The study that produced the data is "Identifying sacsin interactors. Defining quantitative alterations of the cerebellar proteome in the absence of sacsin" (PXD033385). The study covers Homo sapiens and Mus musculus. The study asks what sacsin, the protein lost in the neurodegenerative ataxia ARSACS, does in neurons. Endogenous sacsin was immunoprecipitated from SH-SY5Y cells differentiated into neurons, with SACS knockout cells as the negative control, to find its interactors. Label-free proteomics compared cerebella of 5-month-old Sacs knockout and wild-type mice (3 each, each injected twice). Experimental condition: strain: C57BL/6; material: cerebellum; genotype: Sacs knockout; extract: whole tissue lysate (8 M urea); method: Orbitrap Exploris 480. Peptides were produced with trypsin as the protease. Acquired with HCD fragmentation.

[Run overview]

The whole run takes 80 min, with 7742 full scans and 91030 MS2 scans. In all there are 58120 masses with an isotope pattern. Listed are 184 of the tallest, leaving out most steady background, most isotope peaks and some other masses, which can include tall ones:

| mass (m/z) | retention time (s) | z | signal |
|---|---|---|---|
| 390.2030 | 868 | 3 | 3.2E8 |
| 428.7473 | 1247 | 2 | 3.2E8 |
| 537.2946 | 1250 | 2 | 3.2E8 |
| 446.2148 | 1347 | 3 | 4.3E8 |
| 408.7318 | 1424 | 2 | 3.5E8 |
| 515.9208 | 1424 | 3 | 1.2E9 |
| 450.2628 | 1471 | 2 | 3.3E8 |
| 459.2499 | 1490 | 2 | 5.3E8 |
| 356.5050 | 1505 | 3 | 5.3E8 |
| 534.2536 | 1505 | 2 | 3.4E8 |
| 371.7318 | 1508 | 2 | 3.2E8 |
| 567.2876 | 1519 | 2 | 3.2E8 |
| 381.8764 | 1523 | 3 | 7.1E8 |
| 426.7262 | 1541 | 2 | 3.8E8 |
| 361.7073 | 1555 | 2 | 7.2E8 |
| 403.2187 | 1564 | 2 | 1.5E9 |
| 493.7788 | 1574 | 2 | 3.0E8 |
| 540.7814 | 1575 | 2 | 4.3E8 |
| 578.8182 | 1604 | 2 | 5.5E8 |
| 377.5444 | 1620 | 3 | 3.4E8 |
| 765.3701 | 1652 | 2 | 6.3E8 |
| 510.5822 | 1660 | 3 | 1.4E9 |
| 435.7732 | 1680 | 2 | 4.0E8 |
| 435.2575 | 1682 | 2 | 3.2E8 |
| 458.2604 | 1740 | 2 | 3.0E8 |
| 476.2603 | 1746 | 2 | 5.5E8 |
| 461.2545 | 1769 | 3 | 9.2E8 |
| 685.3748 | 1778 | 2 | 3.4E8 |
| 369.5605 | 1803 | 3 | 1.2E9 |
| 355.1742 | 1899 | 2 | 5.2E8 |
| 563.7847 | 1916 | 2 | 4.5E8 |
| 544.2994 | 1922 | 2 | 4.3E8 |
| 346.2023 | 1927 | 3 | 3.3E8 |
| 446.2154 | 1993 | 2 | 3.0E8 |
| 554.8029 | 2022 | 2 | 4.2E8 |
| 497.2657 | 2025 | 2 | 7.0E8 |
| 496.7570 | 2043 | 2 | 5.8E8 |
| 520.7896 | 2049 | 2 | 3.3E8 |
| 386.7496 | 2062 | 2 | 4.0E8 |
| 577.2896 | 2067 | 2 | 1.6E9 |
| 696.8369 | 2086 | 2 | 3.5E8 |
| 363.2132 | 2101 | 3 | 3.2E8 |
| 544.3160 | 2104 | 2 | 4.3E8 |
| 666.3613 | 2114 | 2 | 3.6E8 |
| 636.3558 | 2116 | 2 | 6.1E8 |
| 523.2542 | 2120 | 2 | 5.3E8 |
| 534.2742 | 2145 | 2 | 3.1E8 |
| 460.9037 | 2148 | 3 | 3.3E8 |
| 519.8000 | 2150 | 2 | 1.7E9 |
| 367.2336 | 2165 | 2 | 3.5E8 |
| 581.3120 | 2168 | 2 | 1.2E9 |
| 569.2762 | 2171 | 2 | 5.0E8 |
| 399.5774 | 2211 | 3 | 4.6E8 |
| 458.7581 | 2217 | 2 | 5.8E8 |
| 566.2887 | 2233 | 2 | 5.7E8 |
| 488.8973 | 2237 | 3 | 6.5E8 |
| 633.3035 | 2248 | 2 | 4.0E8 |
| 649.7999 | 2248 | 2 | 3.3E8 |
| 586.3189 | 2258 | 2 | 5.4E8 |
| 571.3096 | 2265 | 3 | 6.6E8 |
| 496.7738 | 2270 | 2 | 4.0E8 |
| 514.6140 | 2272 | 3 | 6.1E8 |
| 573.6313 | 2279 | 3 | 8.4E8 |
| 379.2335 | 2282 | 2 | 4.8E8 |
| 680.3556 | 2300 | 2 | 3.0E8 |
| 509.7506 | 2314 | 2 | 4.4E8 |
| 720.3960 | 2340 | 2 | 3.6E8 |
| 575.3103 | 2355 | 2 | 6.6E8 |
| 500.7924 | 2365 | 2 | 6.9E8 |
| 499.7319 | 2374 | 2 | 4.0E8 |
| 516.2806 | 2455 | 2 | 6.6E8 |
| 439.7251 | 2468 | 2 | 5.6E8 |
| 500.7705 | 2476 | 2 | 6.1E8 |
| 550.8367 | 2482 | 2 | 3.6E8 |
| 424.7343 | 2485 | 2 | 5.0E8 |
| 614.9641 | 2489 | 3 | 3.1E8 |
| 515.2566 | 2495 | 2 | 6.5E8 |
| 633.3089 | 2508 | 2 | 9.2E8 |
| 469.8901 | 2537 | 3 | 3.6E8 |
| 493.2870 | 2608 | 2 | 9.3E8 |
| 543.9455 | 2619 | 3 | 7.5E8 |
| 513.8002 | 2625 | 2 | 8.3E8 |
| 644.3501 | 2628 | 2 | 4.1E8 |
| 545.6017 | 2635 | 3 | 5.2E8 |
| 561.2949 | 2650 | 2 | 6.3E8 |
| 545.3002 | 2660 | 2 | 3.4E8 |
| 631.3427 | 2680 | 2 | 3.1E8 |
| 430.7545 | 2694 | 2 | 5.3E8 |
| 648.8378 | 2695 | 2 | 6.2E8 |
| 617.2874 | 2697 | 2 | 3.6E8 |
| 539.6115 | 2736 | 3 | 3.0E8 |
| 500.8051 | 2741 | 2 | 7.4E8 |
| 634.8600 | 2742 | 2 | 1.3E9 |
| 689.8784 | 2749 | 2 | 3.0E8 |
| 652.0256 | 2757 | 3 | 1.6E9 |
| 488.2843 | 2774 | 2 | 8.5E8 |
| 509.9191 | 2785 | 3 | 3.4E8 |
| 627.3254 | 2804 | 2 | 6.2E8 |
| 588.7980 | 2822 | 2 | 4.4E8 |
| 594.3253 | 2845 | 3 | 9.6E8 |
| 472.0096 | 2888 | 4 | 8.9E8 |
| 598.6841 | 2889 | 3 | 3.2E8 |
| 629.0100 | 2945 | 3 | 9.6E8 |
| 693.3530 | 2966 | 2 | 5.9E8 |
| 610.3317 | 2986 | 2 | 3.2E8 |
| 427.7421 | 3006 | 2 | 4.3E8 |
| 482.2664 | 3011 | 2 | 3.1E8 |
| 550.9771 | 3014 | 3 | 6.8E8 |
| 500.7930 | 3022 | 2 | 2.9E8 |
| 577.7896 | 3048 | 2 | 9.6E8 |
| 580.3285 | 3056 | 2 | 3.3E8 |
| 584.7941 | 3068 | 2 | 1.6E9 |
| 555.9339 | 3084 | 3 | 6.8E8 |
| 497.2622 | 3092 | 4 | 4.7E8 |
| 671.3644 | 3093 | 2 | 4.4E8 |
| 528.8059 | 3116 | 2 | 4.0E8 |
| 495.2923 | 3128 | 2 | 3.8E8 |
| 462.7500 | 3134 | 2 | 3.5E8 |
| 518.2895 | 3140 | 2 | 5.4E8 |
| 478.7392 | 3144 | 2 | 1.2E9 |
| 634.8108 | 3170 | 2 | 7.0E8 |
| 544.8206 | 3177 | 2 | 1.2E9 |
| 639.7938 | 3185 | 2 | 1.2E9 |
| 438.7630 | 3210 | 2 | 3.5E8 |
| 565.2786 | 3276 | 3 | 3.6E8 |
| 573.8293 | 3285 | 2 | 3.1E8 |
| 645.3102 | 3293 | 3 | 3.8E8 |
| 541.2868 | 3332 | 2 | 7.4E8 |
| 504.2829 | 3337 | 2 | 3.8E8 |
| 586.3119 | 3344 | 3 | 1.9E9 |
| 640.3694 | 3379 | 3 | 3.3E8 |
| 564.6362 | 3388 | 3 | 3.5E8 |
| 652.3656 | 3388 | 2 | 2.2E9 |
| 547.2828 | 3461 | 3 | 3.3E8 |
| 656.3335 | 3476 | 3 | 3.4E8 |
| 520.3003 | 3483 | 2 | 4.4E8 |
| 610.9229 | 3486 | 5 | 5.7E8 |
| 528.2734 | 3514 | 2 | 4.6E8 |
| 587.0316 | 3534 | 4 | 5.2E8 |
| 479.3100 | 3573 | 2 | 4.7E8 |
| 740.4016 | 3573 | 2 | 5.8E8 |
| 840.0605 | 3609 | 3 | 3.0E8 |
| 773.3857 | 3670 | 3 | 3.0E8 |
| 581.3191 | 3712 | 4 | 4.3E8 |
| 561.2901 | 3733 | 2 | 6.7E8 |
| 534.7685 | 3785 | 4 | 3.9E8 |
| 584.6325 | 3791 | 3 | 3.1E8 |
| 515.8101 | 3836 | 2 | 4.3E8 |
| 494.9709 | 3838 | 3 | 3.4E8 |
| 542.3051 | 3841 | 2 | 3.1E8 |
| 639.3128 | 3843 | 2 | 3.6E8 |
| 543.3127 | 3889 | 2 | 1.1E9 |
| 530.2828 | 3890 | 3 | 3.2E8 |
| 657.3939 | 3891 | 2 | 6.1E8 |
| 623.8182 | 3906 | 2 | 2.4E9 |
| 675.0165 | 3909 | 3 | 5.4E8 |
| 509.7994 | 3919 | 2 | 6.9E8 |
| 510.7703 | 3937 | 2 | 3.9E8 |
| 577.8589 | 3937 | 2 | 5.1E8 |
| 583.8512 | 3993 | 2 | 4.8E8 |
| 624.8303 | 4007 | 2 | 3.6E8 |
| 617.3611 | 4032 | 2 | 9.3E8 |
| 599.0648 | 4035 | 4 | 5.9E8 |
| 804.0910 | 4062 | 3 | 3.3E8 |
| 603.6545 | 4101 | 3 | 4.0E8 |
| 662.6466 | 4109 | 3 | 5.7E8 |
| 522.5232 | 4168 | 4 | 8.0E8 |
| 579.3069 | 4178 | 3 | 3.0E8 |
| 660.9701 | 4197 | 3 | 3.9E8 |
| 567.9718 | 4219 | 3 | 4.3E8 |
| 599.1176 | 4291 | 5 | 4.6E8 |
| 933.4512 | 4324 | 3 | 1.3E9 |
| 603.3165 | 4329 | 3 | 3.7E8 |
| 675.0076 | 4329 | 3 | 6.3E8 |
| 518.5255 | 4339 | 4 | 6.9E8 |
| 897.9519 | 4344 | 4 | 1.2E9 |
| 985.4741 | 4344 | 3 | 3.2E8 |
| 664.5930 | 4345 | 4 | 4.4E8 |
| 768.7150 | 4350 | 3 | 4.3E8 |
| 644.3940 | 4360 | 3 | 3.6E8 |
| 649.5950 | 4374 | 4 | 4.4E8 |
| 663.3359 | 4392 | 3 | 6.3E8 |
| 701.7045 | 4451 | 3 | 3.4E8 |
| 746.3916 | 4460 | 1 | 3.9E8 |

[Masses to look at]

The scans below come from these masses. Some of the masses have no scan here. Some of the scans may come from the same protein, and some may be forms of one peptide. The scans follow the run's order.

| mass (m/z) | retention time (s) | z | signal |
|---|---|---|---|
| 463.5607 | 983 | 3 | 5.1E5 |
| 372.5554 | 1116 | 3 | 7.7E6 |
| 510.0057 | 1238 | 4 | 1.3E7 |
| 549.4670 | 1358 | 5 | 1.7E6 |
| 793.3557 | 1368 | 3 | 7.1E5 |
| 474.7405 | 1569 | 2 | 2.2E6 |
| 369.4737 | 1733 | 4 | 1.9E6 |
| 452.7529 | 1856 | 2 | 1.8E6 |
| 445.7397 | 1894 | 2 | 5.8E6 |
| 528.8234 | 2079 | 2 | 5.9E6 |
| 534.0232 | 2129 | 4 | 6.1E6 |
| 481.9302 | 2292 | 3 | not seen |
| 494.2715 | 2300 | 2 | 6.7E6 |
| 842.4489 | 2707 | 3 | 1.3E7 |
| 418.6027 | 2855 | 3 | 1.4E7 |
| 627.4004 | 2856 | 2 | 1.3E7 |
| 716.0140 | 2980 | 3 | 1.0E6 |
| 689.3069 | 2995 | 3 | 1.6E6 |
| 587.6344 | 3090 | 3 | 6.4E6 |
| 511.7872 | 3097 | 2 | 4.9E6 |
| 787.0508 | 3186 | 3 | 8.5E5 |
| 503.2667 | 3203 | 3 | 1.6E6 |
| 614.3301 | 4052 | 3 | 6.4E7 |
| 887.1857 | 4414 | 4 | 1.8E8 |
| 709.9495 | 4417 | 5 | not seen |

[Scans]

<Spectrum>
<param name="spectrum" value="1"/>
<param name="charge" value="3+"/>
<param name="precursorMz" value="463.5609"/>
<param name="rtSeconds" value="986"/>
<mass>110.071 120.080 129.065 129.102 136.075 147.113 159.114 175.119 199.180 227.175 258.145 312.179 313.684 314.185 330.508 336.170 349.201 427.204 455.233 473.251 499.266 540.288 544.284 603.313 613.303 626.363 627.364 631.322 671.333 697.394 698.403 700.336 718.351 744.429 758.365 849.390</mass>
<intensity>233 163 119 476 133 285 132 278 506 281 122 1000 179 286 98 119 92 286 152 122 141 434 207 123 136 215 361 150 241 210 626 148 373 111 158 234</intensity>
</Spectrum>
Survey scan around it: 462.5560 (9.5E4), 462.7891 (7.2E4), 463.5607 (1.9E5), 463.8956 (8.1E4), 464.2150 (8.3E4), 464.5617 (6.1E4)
Peak annotations: 175.119 y1+ +R, 312.179 y2+ +H, 427.204 y3+ +D, 540.288 y4+ +L, 671.333 y5+ +M, 336.170 y5++, 758.365 y6+ +S, 473.251 b4+, 544.284 b5+ +A, 631.322 b6+ +S, 718.351 b7+ +S, 849.390 b8+ +M, 455.233 b4-H2O+, 613.303 b6-H2O+, 700.336 b7-H2O+, 110.071 imm. H
Proposed peptide: RQSTASSMLDHR 0.99
From: Amyloid-beta A4 precursor protein-binding family A member 2 (Apba2, P98084)

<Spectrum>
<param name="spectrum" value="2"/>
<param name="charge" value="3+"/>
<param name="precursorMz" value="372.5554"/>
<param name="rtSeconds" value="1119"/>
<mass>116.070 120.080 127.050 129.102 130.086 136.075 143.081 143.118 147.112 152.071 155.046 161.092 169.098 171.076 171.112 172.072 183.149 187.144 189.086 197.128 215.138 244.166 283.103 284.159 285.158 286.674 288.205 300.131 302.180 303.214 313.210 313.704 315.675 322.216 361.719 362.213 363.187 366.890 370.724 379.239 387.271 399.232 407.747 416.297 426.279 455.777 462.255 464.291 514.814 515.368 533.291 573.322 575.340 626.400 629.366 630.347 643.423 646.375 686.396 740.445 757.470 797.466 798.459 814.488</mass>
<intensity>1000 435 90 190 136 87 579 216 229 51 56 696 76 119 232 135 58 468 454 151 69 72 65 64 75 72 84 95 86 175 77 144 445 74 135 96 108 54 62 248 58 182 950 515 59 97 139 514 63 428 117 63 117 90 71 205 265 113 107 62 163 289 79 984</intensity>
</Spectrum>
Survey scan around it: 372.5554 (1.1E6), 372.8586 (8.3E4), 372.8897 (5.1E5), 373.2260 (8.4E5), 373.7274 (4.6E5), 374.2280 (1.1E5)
Peak annotations: 147.112 y1+ +K, 303.214 y2+ +R, 416.297 y3+ +I, 515.368 y4+ +V, 643.423 y5+ +Q, 322.216 y5++, 757.470 y6+ +N, 379.239 y6++, 814.488 y7+ +G, 407.747 y7++, 464.291 y8++ +I, 514.814 y9++ +T, 189.086 b2+ +ST, 129.102 y1-H2O+, 130.086 y1-NH3+, 626.400 y5-NH3+, 313.704 y5-NH3++, 740.445 y6-NH3+, 370.724 y6-NH3++, 797.466 y7-NH3+, 399.232 y7-NH3++, 455.777 y8-NH3++, 171.076 b2-H2O+, 284.159 b3-H2O+, 161.092 a2+, 143.118 internal-IG-CO, 171.112 internal-IG, 172.072 internal-GN, 187.144 internal-TI-CO, 197.128 internal-TI-H2O, 215.138 internal-TI, 285.158 internal-IGN, 300.131 internal-GNQ
Proposed peptide: STIGNQVIRK 0.99
From: Dynamin-3 (Dnm3, Q8BZ98)

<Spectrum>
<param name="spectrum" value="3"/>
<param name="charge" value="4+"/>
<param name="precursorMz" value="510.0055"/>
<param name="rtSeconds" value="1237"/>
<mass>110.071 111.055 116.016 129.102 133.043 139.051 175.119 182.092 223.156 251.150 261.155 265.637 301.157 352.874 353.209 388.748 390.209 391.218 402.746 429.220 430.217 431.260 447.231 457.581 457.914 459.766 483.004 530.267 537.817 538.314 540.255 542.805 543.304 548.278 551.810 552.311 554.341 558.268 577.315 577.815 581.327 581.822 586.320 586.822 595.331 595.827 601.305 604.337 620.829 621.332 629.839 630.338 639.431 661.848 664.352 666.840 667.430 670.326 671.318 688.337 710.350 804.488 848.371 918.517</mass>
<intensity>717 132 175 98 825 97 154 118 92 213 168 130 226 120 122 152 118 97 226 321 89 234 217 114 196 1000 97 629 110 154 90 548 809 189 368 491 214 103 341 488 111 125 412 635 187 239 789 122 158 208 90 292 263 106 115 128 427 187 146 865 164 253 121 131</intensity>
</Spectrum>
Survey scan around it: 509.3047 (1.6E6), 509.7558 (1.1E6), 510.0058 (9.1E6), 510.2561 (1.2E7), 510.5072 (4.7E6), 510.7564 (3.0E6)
Peak annotations: none made
Proposed peptide: no peptide assigned

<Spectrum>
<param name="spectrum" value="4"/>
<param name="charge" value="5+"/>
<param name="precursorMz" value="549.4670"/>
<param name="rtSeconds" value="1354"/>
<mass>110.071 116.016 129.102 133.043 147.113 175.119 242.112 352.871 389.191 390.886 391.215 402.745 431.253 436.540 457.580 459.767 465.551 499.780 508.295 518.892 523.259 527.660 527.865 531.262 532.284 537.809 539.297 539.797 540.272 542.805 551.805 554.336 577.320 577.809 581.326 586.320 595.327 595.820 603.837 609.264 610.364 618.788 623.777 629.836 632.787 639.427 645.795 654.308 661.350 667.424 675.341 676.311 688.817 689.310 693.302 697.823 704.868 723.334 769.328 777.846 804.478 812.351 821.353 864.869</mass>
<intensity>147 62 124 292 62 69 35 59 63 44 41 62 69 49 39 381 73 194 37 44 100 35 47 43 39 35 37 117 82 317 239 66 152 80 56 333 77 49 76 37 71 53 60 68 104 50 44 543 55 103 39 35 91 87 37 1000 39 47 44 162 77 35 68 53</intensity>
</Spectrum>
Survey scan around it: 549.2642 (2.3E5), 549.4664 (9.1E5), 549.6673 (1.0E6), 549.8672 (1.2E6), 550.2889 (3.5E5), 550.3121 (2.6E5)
Peak annotations: 175.119 y1+ +R, 523.259 y4+ +QYG, 618.788 y11++, 654.308 y12++ +A, 436.540 y12+++, 697.823 y13++ +S, 465.551 y13+++, 777.846 y14++ +C[Carbamidomethyl], 518.892 y14+++, 821.353 y15++ +S, 864.869 y16++ +S, 609.264 y17+++ +P, 554.336 b5+, 667.424 b6+ +L, 804.478 b7+ +H, 402.745 b7++, 431.253 b8++ +G, 459.767 b9++ +G, 508.295 b10++ +P, 551.805 b11++ +S, 595.327 b12++ +S, 675.341 b13++ +C[Carbamidomethyl], 645.795 y12-NH3++, 688.817 y13-H2O++, 689.310 y13-NH3++, 769.328 y14-NH3++, 812.351 y15-H2O++, 499.780 b10-NH3++, 542.805 b11-H2O++, 586.320 b12-H2O++, 639.427 a6+, 242.112 internal-GPS, 110.071 imm. H, 133.043 imm. C(cam)
Proposed peptide: RVLGQLHGGPSSC[Carbamidomethyl]SATGT[Dehydrated]NRSDQYGR 0.30 or RVLGQLHGGPSSC[Carbamidomethyl]SAT[Dehydrated]GTNRSDQYGR 0.30 or RVLGQLHGGPSSC[Carbamidomethyl]SATGTNRS[Dehydrated]DQYGR 0.15 or RVLGQLHGGPSSC[Carbamidomethyl]SATGTNRSD[Dehydrated]QYGR 0.10 or something else 0.15
Positional isomers that this scan does not fully resolve.
From: Protease 1 (P15636, Achromobacter lyticus), a common contaminant

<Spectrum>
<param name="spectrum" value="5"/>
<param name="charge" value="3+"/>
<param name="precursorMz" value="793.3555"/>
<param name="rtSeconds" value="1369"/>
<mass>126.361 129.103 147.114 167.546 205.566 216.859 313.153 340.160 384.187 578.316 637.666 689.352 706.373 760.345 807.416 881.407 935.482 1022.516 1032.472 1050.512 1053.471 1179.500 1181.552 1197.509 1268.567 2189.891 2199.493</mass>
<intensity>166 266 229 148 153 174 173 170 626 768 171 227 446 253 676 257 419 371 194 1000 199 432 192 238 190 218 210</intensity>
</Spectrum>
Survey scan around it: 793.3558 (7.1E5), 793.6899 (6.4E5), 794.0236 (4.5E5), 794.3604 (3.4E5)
Peak annotations: 147.114 y1+ +K, 578.316 y6+, 706.373 y7+ +Q, 807.416 y8+ +T, 935.482 y9+ +Q, 1050.512 y10+ +S[Formyl], 1181.552 y11+ +M, 1268.567 y12+ +S, 384.187 b4+, 881.407 b10+, 1053.471 b12+ +GD, 1197.509 b14+ +GS, 129.103 y1-H2O+, 689.352 y7-NH3+, 1179.500 b14-H2O+, 313.153 internal-PNT
Proposed peptide: APNTPASGANGDGSMS[Formyl]QTQSGSTVK 0.40 or something else 0.60
From: Protease 1 (P15636, Achromobacter lyticus), a common contaminant, if the peptide is right

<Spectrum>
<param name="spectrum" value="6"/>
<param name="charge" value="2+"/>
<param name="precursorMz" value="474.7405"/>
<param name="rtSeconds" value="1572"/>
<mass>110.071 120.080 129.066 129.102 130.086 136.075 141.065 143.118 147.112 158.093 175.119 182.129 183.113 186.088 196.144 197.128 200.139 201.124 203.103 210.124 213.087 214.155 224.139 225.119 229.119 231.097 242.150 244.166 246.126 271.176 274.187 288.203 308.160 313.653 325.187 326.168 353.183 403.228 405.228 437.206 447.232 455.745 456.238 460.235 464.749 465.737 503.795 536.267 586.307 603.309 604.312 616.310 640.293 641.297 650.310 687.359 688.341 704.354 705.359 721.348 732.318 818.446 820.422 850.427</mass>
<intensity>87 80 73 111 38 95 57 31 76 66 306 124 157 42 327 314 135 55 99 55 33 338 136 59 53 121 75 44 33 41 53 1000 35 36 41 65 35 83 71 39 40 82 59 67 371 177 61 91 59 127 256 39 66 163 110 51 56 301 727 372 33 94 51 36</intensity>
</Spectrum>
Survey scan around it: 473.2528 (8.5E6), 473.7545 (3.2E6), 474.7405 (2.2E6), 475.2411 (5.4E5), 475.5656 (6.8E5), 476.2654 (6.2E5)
Peak annotations: 175.119 y1+ +R, 274.187 y2+ +V, 405.228 y3+ +M, 536.267 y4+ +M, 650.310 y5+ +N, 721.348 y6+ +A, 820.422 y7+ +V, 158.093 y1-NH3+, 210.124 b2-H2O+, 200.139 a2+, 271.176 a3+, 465.737 parent-H2O++
Proposed peptide: QVANMMVR 0.99
From: Vacuolar protein sorting-associated protein 33A (Vps33a, Q9D2N9)

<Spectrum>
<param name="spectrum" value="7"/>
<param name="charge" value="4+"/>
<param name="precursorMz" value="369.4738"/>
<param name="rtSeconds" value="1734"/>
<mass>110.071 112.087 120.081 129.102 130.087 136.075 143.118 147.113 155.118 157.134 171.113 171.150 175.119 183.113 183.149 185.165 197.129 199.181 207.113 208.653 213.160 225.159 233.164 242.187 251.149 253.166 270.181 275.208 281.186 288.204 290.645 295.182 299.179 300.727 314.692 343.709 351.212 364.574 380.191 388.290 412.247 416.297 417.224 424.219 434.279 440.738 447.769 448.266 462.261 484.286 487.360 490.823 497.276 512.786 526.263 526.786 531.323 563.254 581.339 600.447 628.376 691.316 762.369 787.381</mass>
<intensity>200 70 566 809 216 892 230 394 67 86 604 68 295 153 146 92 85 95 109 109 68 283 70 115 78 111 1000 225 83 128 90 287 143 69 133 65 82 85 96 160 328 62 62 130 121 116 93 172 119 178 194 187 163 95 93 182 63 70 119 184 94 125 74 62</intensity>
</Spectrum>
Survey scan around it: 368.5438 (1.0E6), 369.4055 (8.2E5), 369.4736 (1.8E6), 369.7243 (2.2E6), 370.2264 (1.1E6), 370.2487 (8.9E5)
Peak annotations: 147.113 y1+ +K, 275.208 y2+ +K, 388.290 y3+ +L, 487.360 y4+ +V, 600.447 y5+ +L, 300.727 y5++, 129.102 y1-H2O+, 130.087 y1-NH3+, 207.113 a2+, 563.254 internal-YRDQ, 112.087 imm. R-NH3, 136.075 imm. Y
Proposed peptide: AYRDQQLLVLKK 0.90
From: Acyl-CoA:lysophosphatidylglycerol acyltransferase 1 (Lpgat1, Q91YX5)

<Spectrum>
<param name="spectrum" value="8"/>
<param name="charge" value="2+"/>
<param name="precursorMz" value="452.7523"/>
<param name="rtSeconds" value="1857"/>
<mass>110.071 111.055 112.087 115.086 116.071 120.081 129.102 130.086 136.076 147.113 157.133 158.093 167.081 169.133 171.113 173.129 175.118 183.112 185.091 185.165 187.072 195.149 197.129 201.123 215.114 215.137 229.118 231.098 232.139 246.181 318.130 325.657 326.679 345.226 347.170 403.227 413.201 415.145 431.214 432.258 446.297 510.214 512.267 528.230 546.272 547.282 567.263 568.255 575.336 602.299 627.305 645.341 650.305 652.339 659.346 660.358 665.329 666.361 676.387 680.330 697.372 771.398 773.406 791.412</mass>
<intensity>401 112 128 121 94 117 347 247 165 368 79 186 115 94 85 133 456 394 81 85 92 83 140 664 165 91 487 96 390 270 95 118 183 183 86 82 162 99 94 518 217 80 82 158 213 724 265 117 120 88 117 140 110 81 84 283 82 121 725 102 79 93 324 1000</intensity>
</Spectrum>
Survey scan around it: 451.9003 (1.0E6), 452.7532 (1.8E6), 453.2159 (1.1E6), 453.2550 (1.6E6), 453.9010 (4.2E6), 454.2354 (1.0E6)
Peak annotations: 147.113 y1+ +K, 246.181 y2+ +V, 446.297 y4+ +SL, 575.336 y5+ +E, 676.387 y6+ +T, 791.412 y7+ +D, 229.118 b2+ +LD, 129.102 y1-H2O+, 130.086 y1-NH3+, 215.137 y4-NH3++, 773.406 y7-H2O+, 528.230 b5-H2O+, 201.123 a2+, 318.130 internal-TES, 431.214 internal-TESL
Proposed peptide: LDTESLVK 0.99
From: Huntingtin (Htt, P42859)

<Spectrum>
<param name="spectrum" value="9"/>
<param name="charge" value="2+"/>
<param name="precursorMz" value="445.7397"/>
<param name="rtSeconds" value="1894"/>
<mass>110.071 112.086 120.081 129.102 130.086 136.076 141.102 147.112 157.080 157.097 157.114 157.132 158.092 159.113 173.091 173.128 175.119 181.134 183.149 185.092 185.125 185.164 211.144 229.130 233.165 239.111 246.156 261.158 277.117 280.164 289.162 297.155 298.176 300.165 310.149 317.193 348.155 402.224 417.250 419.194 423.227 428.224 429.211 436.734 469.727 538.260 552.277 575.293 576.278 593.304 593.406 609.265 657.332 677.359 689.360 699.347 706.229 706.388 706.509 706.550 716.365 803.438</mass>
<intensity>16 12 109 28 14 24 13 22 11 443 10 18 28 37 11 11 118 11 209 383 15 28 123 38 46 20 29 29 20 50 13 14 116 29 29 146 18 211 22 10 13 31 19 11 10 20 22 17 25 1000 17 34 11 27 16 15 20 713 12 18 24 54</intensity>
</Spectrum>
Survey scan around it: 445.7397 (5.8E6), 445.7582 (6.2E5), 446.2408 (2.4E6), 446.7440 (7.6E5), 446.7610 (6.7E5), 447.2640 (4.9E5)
Peak annotations: 175.119 y1+ +R, 246.156 y2+ +A, 317.193 y3+ +A, 593.304 y5+ +FE, 297.155 y5++, 706.388 y6+ +L, 803.438 y7+ +P, 402.224 y7++, 185.092 b2+ +SP, 298.176 b3+ +L, 716.365 b7+, 158.092 y1-NH3+, 229.130 y2-NH3+, 300.165 y3-NH3+, 428.224 y4-H2O+, 429.211 y4-NH3+, 575.293 y5-H2O+, 576.278 y5-NH3+, 689.360 y6-NH3+, 280.164 b3-H2O+, 157.097 a2+, 436.734 parent-H2O++, 183.149 internal-PL-CO, 211.144 internal-PL, 233.165 internal-LF-CO, 261.158 internal-LF, 277.117 internal-FE, 348.155 internal-FEA, 419.194 internal-FEAA, 112.086 imm. R-NH3, 120.081 imm. F
Proposed peptide: SPLFEAAR 0.99
From: Huntingtin (Htt, P42859)
Likely interfering peptide: THAIEFVNYNK (3+, m/z 445.89): 147.112 y1+, 239.111 b2+, 310.149 b3+, 538.260 y4+, 552.277 b5+, 699.347 b6+

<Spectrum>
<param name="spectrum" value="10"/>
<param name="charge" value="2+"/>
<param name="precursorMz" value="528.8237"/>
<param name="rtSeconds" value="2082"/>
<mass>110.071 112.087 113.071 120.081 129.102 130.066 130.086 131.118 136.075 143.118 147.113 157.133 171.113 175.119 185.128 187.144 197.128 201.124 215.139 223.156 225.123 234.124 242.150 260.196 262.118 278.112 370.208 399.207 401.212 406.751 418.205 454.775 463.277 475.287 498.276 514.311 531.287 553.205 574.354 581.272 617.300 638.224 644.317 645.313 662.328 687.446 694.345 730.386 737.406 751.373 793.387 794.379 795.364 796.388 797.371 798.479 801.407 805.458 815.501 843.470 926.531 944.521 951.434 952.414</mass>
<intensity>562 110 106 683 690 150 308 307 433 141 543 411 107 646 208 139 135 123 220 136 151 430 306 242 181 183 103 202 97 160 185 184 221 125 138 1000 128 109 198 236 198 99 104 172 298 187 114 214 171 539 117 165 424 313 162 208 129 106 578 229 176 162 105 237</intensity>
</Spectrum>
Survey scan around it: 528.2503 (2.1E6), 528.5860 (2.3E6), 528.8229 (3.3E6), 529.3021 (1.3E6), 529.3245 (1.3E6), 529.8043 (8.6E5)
Peak annotations: 147.113 y1+ +K, 260.196 y2+ +L, 475.287 y4+ +NT, 574.354 y5+ +V, 687.446 y6+ +L, 815.501 y7+ +Q, 242.150 b2+ +IQ, 370.208 b3+ +Q, 129.102 y1-H2O+, 130.086 y1-NH3+, 798.479 y7-NH3+, 926.531 y8-NH3+, 463.277 y8-H2O++, 225.123 b2-NH3+
Proposed peptide: IQQLVNTLK 0.99
From: Disco-interacting protein 2 homolog C (DIP2C, Q9Y2E4, Homo sapiens)

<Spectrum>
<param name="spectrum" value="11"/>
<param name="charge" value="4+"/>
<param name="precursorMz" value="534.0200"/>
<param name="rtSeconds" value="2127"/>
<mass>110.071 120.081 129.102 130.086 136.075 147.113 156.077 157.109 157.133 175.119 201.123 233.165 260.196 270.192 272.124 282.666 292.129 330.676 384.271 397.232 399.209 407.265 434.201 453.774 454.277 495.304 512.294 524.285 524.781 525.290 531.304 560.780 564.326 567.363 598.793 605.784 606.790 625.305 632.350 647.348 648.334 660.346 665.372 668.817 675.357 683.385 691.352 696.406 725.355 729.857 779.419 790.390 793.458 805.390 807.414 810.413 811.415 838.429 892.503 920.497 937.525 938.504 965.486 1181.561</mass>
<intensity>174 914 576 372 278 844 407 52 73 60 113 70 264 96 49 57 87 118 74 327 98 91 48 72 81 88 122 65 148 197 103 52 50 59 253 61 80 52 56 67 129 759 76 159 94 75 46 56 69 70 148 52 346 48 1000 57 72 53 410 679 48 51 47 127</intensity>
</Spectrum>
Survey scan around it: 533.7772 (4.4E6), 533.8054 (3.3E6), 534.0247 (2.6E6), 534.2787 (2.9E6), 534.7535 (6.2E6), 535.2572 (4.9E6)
Peak annotations: 175.119 y1+ +R, 675.357 y5+, 606.790 b12++, 729.857 b14++ +VF, 157.109 y1-H2O+, 805.390 y6-NH3+, 110.071 imm. H, 120.081 imm. F
Proposed peptide: AGVSVPHDSPHQVFNVTWR 0.90
From: Envelope protein (Q61877)
Likely interfering peptide: RVFQEFIK (2+, m/z 533.80): 147.113 y1+, 260.196 y2+, 407.265 y3+, 531.304 b4+, 660.346 b5+, 807.414 b6+, 920.497 b7+

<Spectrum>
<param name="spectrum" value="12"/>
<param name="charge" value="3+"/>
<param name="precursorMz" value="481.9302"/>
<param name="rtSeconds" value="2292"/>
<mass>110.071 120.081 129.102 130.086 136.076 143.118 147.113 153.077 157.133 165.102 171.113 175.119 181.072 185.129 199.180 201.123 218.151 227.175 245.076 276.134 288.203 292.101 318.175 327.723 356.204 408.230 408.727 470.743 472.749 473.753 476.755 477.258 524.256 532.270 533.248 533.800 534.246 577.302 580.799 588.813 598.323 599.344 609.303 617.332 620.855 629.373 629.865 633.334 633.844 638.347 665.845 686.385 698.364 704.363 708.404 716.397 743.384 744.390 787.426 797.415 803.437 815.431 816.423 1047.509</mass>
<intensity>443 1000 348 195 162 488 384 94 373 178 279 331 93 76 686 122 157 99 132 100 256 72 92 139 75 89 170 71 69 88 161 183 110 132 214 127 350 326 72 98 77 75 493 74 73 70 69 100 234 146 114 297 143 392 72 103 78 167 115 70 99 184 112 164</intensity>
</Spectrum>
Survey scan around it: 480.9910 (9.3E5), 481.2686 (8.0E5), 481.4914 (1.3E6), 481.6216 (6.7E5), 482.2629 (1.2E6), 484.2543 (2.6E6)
Peak annotations: 147.113 y1+ +K, 617.332 y6+, 704.363 y7+ +S, 803.437 y8+ +V, 1047.509 y10+ +DE, 524.256 y10++, 580.799 y11++ +I, 609.303 y12++ +G, 665.845 y13++ +I, 227.175 b2+ +LI, 129.102 y1-H2O+, 130.086 y1-NH3+, 199.180 a2+, 356.204 internal-AARG
Proposed peptide: LIGIDEVSAARGDK 0.99
From: Disabled homolog 1 (Dab1, P97318)

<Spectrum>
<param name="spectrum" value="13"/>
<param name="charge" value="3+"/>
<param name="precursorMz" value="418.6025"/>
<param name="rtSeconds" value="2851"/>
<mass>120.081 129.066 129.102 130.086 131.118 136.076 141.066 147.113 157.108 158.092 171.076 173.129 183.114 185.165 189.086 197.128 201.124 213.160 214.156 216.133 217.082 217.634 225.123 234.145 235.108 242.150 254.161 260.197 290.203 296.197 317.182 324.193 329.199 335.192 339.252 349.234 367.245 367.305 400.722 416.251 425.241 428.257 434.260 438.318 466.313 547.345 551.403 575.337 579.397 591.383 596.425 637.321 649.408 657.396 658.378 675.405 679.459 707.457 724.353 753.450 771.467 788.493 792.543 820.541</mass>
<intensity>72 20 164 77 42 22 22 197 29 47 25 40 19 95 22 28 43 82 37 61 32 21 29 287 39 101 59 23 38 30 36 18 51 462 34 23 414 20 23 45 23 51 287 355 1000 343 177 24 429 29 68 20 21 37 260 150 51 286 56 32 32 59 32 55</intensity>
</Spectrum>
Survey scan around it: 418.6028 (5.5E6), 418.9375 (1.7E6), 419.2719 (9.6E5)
Peak annotations: 147.113 y1+ +K, 234.145 y2+ +S, 335.192 y3+ +T, 434.260 y4+ +V, 217.634 y4++, 547.345 y5+ +L, 675.405 y6+ +Q, 788.493 y7+ +L, 254.161 b2+ +RP, 367.245 b3+ +L, 466.313 b4+ +V, 579.397 b5+ +L, 290.203 b5++, 707.457 b6+ +Q, 820.541 b7+ +L, 129.102 y1-H2O+, 130.086 y1-NH3+, 216.133 y2-H2O+, 317.182 y3-H2O+, 416.251 y4-H2O+, 657.396 y6-H2O+, 658.378 y6-NH3+, 329.199 y6-H2O++, 771.467 y7-NH3+, 349.234 b3-H2O+, 339.252 a3+, 438.318 a4+, 551.403 a5+, 679.459 a6+, 792.543 a7+, 171.076 internal-TS-H2O, 173.129 internal-VT-CO, 183.114 internal-VT-H2O, 185.165 internal-LV-CO, 189.086 internal-TS, 201.124 internal-VT, 213.160 internal-LV, 214.156 internal-LQ-CO, 242.150 internal-LQ
Proposed peptide: RPLVLQLVTSK 0.99
From: Dynamin-3 (Dnm3, Q8BZ98)

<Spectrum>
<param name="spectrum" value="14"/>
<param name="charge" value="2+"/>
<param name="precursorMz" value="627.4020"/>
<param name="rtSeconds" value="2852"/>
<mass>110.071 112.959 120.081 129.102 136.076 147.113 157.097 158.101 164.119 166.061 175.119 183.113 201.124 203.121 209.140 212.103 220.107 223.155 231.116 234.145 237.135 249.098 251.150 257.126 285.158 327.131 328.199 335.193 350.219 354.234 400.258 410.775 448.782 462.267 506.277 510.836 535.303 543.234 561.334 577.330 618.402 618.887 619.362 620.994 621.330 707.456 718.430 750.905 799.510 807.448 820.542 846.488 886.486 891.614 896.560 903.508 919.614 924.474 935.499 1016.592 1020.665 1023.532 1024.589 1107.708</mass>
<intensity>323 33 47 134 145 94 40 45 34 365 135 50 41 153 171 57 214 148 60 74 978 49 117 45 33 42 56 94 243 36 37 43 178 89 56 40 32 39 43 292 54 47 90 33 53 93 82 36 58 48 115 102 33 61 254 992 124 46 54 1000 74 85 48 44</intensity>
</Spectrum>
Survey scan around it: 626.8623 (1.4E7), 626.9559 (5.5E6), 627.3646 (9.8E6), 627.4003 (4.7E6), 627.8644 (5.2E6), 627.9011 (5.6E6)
Same neutral mass as scan 13, in a different charge state and at about the same time. The peaks in common include scan 13's b6+, b7+, y1+, y2+ and y3+.
Peak annotations: 147.113 y1+ +K, 234.145 y2+ +S, 335.193 y3+ +T, 707.456 b6+, 354.234 b6++, 820.542 b7+ +L, 410.775 b7++, 919.614 b8+ +V, 1020.665 b9+ +T, 510.836 b9++, 1107.708 b10+ +S, 129.102 y1-H2O+, 237.135 b2-NH3+, 350.219 b3-NH3+, 891.614 a8+, 618.402 parent-H2O++, 618.887 parent-NH3++
Proposed peptide: RPLVLQLVTSK 0.98
From: Dynamin-3 (Dnm3, Q8BZ98)

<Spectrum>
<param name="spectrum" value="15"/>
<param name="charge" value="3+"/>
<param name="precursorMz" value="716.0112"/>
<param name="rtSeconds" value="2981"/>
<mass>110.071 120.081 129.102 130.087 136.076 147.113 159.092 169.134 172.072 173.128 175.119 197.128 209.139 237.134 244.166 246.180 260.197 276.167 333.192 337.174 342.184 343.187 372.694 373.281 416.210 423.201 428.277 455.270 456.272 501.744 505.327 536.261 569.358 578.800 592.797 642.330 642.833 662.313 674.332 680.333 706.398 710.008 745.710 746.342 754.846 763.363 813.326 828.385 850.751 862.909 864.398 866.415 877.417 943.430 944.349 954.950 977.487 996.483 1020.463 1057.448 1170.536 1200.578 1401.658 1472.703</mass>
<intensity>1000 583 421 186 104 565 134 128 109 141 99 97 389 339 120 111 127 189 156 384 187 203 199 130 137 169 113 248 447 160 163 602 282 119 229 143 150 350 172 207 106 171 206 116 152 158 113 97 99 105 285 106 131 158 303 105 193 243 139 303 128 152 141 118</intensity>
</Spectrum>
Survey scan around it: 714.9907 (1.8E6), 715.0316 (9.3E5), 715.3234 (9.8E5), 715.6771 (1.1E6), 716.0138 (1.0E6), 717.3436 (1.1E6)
Peak annotations: 147.113 y1+ +K, 260.197 y2+ +L, 996.483 y8+, 1200.578 y10+ +GF, 1401.658 y12+ +SN, 1472.703 y13+ +A, 954.950 y17++, 237.134 b2+ +HV, 423.201 b4+ +AD, 337.174 b6++ +LH, 372.694 b7++ +A, 416.210 b8++ +S, 501.744 b10++ +NG, 754.846 b14++, 828.385 b15++ +F, 943.430 b17++ +ET, 129.102 y1-H2O+, 130.087 y1-NH3+, 877.417 y7-H2O+, 746.342 b14-NH3++, 209.139 a2+, 710.008 parent-NH3+++, 172.072 internal-NG, 110.071 imm. H, 120.081 imm. F
Proposed peptide: HVADLHASNGFTEEFETLK picked at isotope +1 0.99
From: Receptor-type tyrosine-protein phosphatase zeta (Ptprz1, B9EKR1)

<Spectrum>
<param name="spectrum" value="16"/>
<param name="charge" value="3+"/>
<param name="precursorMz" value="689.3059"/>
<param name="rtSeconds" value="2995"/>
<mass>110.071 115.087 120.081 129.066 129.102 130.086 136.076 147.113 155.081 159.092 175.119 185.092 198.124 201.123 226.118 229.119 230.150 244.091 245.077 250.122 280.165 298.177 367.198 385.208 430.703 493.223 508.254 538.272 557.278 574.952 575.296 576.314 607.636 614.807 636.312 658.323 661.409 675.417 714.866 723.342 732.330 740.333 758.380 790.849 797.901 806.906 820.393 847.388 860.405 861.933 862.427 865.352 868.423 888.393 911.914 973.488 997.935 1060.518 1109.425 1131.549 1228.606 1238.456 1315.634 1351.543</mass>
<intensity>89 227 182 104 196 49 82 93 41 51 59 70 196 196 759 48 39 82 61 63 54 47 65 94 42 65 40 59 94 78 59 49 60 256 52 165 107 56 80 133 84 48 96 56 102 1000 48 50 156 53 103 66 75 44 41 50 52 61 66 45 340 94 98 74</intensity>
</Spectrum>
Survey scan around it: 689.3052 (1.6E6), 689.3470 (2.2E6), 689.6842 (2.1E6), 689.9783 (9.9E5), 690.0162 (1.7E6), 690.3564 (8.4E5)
Peak annotations: 147.113 y1+ +K, 250.122 y2+ +C, 493.223 y4+ +GW, 865.352 y7+ +DEQ, 1109.425 y9+ +DE, 1238.456 y10+ +E, 1351.543 y11+ +I, 740.333 y12++ +K, 790.849 y13++ +T, 847.388 y14++ +L, 911.914 y15++ +E, 997.935 y17++ +GD, 129.066 b2+ +AG, 244.091 b3+ +D, 129.102 y1-H2O+, 130.086 y1-NH3+, 159.092 imm. W
Proposed peptide: AGDELTKIEDEDEQGWCK 0.90
From: Protein kinase C and casein kinase substrate in neurons protein 2 (Pacsin2, Q9WVE8)

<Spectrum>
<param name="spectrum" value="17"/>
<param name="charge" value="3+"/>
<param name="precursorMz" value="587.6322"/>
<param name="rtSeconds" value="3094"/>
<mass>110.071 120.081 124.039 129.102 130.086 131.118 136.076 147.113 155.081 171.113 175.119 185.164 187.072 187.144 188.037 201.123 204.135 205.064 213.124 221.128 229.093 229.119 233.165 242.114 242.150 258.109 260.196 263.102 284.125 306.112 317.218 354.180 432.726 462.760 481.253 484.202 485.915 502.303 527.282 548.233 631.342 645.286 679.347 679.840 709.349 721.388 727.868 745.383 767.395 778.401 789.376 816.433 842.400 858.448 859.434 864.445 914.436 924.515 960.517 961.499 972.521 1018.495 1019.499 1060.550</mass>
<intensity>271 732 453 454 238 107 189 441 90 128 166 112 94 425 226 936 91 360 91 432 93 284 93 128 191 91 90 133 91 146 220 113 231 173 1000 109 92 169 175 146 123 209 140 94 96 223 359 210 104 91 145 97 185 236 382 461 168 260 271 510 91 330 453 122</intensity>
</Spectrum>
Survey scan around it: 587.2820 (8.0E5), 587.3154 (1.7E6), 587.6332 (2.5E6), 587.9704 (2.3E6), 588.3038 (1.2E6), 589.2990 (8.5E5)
Peak annotations: 147.113 y1+ +K, 260.196 y2+ +I, 317.218 y3+ +G, 502.303 y5+ +AN, 631.342 y6+ +E, 745.383 y7+ +N, 859.434 y8+ +N, 242.150 b2+ +IQ, 527.282 b5+ +EGV, 789.376 b7+ +FD, 129.102 y1-H2O+, 130.086 y1-NH3+, 842.400 y8-NH3+, 120.081 imm. F
Proposed peptide: IQEGVFDINNEANGIK 0.99
From: Ras-related protein Rab-2A (Rab2a, P53994)

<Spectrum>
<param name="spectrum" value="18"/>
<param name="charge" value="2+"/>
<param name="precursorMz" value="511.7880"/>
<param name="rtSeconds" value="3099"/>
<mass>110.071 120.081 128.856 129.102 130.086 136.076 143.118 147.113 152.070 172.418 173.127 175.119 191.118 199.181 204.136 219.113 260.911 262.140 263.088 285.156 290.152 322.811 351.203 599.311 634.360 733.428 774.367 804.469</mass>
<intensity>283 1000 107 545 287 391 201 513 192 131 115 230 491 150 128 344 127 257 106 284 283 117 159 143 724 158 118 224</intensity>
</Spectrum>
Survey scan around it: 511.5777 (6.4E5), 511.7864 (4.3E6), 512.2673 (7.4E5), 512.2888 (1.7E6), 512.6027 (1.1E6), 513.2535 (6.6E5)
Peak annotations: 147.113 y1+ +K, 204.136 y2+ +G, 351.203 y3+ +F, 634.360 y6+ +PSV, 733.428 y7+ +V, 804.469 y8+ +A, 219.113 b2+ +FA, 290.152 b3+ +A, 129.102 y1-H2O+, 130.086 y1-NH3+, 191.118 a2+, 120.081 imm. F
Proposed peptide: FAAVPSVFGK 0.99
From: Teneurin-1 (Tenm1, Q9WTS4)

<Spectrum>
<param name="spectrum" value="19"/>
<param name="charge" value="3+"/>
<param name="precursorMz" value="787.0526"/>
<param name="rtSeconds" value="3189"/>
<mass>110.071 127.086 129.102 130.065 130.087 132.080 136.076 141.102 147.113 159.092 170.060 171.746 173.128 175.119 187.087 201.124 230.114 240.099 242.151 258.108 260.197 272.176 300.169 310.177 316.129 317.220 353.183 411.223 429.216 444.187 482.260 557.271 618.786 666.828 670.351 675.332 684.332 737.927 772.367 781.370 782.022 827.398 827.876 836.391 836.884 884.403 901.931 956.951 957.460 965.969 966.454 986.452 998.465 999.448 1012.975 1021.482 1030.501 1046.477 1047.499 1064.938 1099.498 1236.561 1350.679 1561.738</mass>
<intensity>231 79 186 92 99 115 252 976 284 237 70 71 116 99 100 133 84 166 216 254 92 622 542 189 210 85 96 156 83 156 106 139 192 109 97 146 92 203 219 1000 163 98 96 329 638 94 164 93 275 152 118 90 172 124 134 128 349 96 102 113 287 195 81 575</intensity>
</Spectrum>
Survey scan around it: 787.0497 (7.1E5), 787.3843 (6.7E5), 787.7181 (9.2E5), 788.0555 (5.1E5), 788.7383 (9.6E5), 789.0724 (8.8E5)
Peak annotations: 147.113 y1+ +K, 310.177 y2+ +Y, 411.223 y3+ +T, 482.260 y4+ +A, 684.332 y6+ +CV, 884.403 y8+ +AE, 998.465 y9+ +N, 1099.498 y10+ +T, 1236.561 y11+ +H, 618.786 y11++, 675.332 y12++ +L, 1561.738 y14+ +PD, 781.370 y14++, 901.931 y16++ +IQ, 965.969 y17++ +Q, 1030.501 y18++ +E, 300.169 b2+ +IW, 429.216 b3+ +E, 557.271 b4+ +Q, 670.351 b5+ +I, 129.102 y1-H2O+, 130.087 y1-NH3+, 666.828 y12-NH3++, 772.367 y14-H2O++, 836.391 y15-H2O++, 836.884 y15-NH3++, 956.951 y17-H2O++, 957.460 y17-NH3++, 1021.482 y18-H2O++, 966.454 b17-NH3++, 272.176 a2+, 230.114 internal-EQ-CO, 240.099 internal-EQ-H2O, 242.151 internal-QI, 258.108 internal-EQ, 316.129 internal-WE, 444.187 internal-WEQ, 110.071 imm. H, 136.076 imm. Y, 159.092 imm. W
Proposed peptide: IWEQIQPDLHTNAECVATYK 0.99
From: Aminoacyl tRNA synthase complex-interacting multifunctional protein 1 (Aimp1, P31230)

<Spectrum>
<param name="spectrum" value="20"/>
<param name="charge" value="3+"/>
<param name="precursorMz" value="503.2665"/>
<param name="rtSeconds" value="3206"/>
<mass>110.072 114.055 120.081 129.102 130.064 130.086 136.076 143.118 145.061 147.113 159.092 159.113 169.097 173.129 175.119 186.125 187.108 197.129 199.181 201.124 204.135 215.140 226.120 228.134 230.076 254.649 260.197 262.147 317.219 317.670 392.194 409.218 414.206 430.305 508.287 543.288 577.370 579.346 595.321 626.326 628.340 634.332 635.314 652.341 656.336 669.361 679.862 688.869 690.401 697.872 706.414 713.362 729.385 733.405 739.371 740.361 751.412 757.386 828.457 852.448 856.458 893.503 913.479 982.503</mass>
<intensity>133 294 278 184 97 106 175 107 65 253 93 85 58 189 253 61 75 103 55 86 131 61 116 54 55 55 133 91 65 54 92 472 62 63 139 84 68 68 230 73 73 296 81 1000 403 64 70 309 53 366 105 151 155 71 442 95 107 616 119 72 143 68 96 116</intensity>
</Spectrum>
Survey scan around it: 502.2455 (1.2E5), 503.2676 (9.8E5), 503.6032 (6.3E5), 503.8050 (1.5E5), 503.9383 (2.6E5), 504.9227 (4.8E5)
Peak annotations: 175.119 y1+ +R, 262.147 y2+ +S, 409.218 y3+ +F, 508.287 y4+ +V, 254.649 y4++, 595.321 y5+ +S, 652.341 y6+ +G, 751.412 y7+ +V, 852.448 y8+ +T, 669.361 y12++, 697.872 y13++ +G, 114.055 b1+ +[Acetyl]-A, 414.206 b4+ +GSR, 656.336 b6+ +LE, 757.386 b7+ +T, 856.458 b8+ +V, 913.479 b9+ +G, 392.194 y3-NH3+, 634.332 y6-H2O+, 635.314 y6-NH3+, 317.670 y6-H2O++, 733.405 y7-H2O+, 688.869 y13-H2O++, 739.371 b7-H2O+, 740.361 b7-NH3+, 982.503 b10-H2O+, 628.340 a6+, 729.385 a7+, 828.457 a8+, 145.061 internal-GS, 159.113 internal-SV-CO, 169.097 internal-SV-H2O, 173.129 internal-TV-CO, 187.108 internal-SV, 201.124 internal-TV, 120.081 imm. F
Proposed peptide: [Acetyl]-AGSRLETVGSVFSR 0.99
From: Small ribosomal subunit protein mS23 (Mrps23, Q8VE22)

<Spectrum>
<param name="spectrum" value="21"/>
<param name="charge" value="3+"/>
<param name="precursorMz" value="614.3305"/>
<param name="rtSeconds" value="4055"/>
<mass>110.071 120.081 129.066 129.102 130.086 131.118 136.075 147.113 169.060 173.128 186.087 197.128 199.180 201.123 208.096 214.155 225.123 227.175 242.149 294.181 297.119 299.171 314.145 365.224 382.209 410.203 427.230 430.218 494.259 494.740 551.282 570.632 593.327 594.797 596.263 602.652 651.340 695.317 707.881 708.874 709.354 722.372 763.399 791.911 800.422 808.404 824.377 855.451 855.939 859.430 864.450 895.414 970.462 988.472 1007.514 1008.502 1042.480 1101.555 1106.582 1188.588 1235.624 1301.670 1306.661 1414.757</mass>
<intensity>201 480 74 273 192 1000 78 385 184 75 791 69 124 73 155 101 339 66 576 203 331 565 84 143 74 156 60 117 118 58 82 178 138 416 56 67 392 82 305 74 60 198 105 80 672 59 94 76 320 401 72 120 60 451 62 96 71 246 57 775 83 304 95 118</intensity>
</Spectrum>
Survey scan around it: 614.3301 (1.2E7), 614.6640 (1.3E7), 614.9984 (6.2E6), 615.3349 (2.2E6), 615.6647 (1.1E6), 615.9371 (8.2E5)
Peak annotations: 147.113 y1+ +K, 294.181 y2+ +F, 494.259 y4+ +EA, 593.327 y5+ +V, 722.372 y6+ +E, 859.430 y7+ +H, 430.218 y7++, 988.472 y8+ +E, 494.740 y8++, 1101.555 y9+ +I, 551.282 y9++, 1188.588 y10+ +S, 594.797 y10++, 1301.670 y11+ +L, 651.340 y11++, 1414.757 y12+ +L, 707.881 y12++, 800.422 y14++ +GQ, 864.450 y15++ +Q, 242.149 b2+ +LQ, 299.171 b3+ +G, 427.230 b4+ +Q, 129.102 y1-H2O+, 130.086 y1-NH3+, 970.462 y8-H2O+, 763.399 y13-NH3++, 791.911 y14-NH3++, 855.451 y15-H2O++, 855.939 y15-NH3++, 225.123 b2-NH3+, 410.203 b4-NH3+, 214.155 a2+, 173.128 internal-LS-CO, 186.087 internal-QG, 199.180 internal-LL-CO, 201.123 internal-LS, 227.175 internal-LL, 314.145 internal-QGQ, 110.071 imm. H, 120.081 imm. F
Proposed peptide: LQGQLLSIEHEVEAFK 0.99
From: Dynamin-3 (Dnm3, Q8BZ98)

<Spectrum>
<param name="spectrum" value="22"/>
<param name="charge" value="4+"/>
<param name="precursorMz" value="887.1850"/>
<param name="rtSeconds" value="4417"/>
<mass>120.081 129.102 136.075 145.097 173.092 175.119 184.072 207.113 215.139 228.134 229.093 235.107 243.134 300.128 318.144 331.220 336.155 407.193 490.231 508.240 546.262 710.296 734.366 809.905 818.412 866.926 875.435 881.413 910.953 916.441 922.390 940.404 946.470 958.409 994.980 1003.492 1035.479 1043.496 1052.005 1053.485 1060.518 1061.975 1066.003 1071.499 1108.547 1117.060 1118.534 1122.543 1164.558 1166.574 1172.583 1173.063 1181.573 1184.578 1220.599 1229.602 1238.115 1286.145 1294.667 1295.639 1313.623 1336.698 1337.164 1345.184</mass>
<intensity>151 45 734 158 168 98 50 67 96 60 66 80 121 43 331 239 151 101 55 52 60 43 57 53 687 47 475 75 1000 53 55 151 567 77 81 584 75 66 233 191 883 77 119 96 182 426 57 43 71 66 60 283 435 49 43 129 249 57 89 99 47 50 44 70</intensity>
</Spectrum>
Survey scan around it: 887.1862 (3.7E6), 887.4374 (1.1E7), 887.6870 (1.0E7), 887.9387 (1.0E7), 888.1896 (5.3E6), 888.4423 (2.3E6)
Peak annotations: 175.119 y1+ +R, 331.220 y2+ +R, 946.470 y7+, 734.366 y11++, 818.412 y13++ +PA, 875.435 y14++ +N, 910.953 y15++ +A, 1003.492 y17++ +NA, 1060.518 y18++ +N, 1117.060 y19++ +L, 1181.573 y20++ +E, 1238.115 y21++ +L, 1294.667 y22++ +L, 1345.184 y23++ +T, 173.092 b2+ +AT, 336.155 b3+ +Y, 407.193 b4+ +A, 508.240 b5+ +T, 710.296 b7+ +SD, 958.409 b9+ +FT, 1071.499 b10+ +L, 1184.578 b11+ +L, 1313.623 b12+ +E, 809.905 y13-NH3++, 866.926 y14-NH3++, 994.980 y17-NH3++, 1052.005 y18-NH3++, 1108.547 y19-NH3++, 1173.063 y20-NH3++, 1229.602 y21-NH3++, 1286.145 y22-NH3++, 318.144 b3-H2O+, 490.231 b5-H2O+, 940.404 b9-H2O+, 1053.485 b10-H2O+, 1166.574 b11-H2O+, 145.097 a2+, 1043.496 a10+, 207.113 internal-YA-CO, 215.139 internal-TL, 228.134 internal-LN, 229.093 internal-NN, 235.107 internal-YA, 243.134 internal-LE, 300.128 internal-NNA, 120.081 imm. F, 136.075 imm. Y
Proposed peptide: ATYATSDFTLLELNNAANPAFNLFWAGWDRR 0.99
From: Protease 1 (P15636, Achromobacter lyticus), a common contaminant

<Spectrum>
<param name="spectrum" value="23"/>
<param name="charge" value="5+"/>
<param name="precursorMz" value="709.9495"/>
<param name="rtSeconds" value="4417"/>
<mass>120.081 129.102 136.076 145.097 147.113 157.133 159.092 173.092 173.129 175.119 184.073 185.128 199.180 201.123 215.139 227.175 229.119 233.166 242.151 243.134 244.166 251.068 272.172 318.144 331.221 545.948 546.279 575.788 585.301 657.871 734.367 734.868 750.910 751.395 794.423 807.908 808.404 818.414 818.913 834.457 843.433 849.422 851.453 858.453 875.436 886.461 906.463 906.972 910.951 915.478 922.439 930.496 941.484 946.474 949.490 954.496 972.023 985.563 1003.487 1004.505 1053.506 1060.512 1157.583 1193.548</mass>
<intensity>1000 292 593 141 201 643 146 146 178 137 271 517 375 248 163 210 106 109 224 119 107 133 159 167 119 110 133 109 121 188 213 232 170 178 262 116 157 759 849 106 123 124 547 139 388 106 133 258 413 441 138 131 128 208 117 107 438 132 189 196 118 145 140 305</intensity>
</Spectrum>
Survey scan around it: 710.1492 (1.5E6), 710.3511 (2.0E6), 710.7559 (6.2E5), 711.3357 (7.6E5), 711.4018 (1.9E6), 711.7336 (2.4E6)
The same neutral mass as scan 22, in a different charge state and at about the same time. Recurring here: that scan's y2+, y7+, y11++, y13++, y14++, y15++, y17++ and y18++.
Peak annotations: 175.119 y1+ +R, 331.221 y2+ +R, 946.474 y7+, 734.367 y11++, 818.414 y13++ +PA, 545.948 y13+++, 875.436 y14++ +N, 910.951 y15++ +A, 1003.487 y17++ +NA, 1060.512 y18++ +N, 173.092 b2+ +AT, 318.144 b3-H2O+, 145.097 a2+, 120.081 imm. F, 136.076 imm. Y, 159.092 imm. W, 546.279 y13+++ isotope, 734.868 y11++ isotope, 818.913 y13++ isotope
Proposed peptide: ATYATSDFTLLELNNAANPAFNLFWAGWDRR 0.90
From: Protease 1 (P15636, Achromobacter lyticus), a common contaminant

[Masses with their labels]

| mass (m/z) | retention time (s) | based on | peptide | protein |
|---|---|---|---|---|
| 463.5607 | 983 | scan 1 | RQSTASSMLDHR | Apba2 |
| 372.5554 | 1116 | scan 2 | STIGNQVIRK | Dnm3 |
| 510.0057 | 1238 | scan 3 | unknown | - |
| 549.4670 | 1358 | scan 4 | RVLGQLHGGPSSC[Carbamidomethyl]SATGT[Dehydrated]NRSDQYGR (site uncertain) | Protease 1 (P15636) of Achromobacter lyticus, a contaminant |
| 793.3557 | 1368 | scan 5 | APNTPASGANGDGSMS[Formyl]QTQSGSTVK (only a guess) | Protease 1 (P15636) of Achromobacter lyticus, a contaminant, if the peptide is right |
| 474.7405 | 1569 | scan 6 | QVANMMVR | Vps33a |
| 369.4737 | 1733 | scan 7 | AYRDQQLLVLKK | Lpgat1 |
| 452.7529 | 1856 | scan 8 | LDTESLVK | Htt |
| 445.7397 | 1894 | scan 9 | SPLFEAAR | Htt |
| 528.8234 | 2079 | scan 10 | IQQLVNTLK | DIP2C |
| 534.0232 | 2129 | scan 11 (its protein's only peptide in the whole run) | AGVSVPHDSPHQVFNVTWR | Envelope protein (Q61877) (rests on one peptide) |
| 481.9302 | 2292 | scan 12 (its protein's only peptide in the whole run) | LIGIDEVSAARGDK | Dab1 (rests on one peptide) |
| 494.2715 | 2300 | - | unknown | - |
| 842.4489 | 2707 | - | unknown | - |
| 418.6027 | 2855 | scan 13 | RPLVLQLVTSK | Dnm3 |
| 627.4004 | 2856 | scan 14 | RPLVLQLVTSK | Dnm3 |
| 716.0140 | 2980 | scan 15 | HVADLHASNGFTEEFETLK picked at isotope +1 | Ptprz1 |
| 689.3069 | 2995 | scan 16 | AGDELTKIEDEDEQGWCK | Pacsin2 |
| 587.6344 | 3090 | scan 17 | IQEGVFDINNEANGIK | Rab2a |
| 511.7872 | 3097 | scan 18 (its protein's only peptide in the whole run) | FAAVPSVFGK | Tenm1 (rests on one peptide) |
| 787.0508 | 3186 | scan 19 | IWEQIQPDLHTNAECVATYK | Aimp1 |
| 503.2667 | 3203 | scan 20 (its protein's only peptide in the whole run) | [Acetyl]-AGSRLETVGSVFSR | Mrps23 (rests on one peptide) |
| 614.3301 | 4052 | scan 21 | LQGQLLSIEHEVEAFK | Dnm3 |
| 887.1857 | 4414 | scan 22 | ATYATSDFTLLELNNAANPAFNLFWAGWDRR | Protease 1 (P15636) of Achromobacter lyticus, a contaminant |
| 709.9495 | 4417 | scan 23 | ATYATSDFTLLELNNAANPAFNLFWAGWDRR | Protease 1 (P15636) of Achromobacter lyticus, a contaminant |

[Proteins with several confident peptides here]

- Scans 2, 13, 14 and 21: 3 peptides of Dynamin-3 (Dnm3, Q8BZ98). These scans cover residues 67-77, 300-315 and 510-519 of its 863 residues.
- Scans 4, 22 and 23: 2 peptides of Protease 1 (P15636, Achromobacter lyticus), a common contaminant. These scans cover residues 312-342 and 409-434 of its 653 residues. Scan 5 may belong here too.
- Scans 8 and 9: 2 peptides of Huntingtin (Htt, P42859). These scans cover residues 2141-2148 and 2871-2878 of its 3119 residues.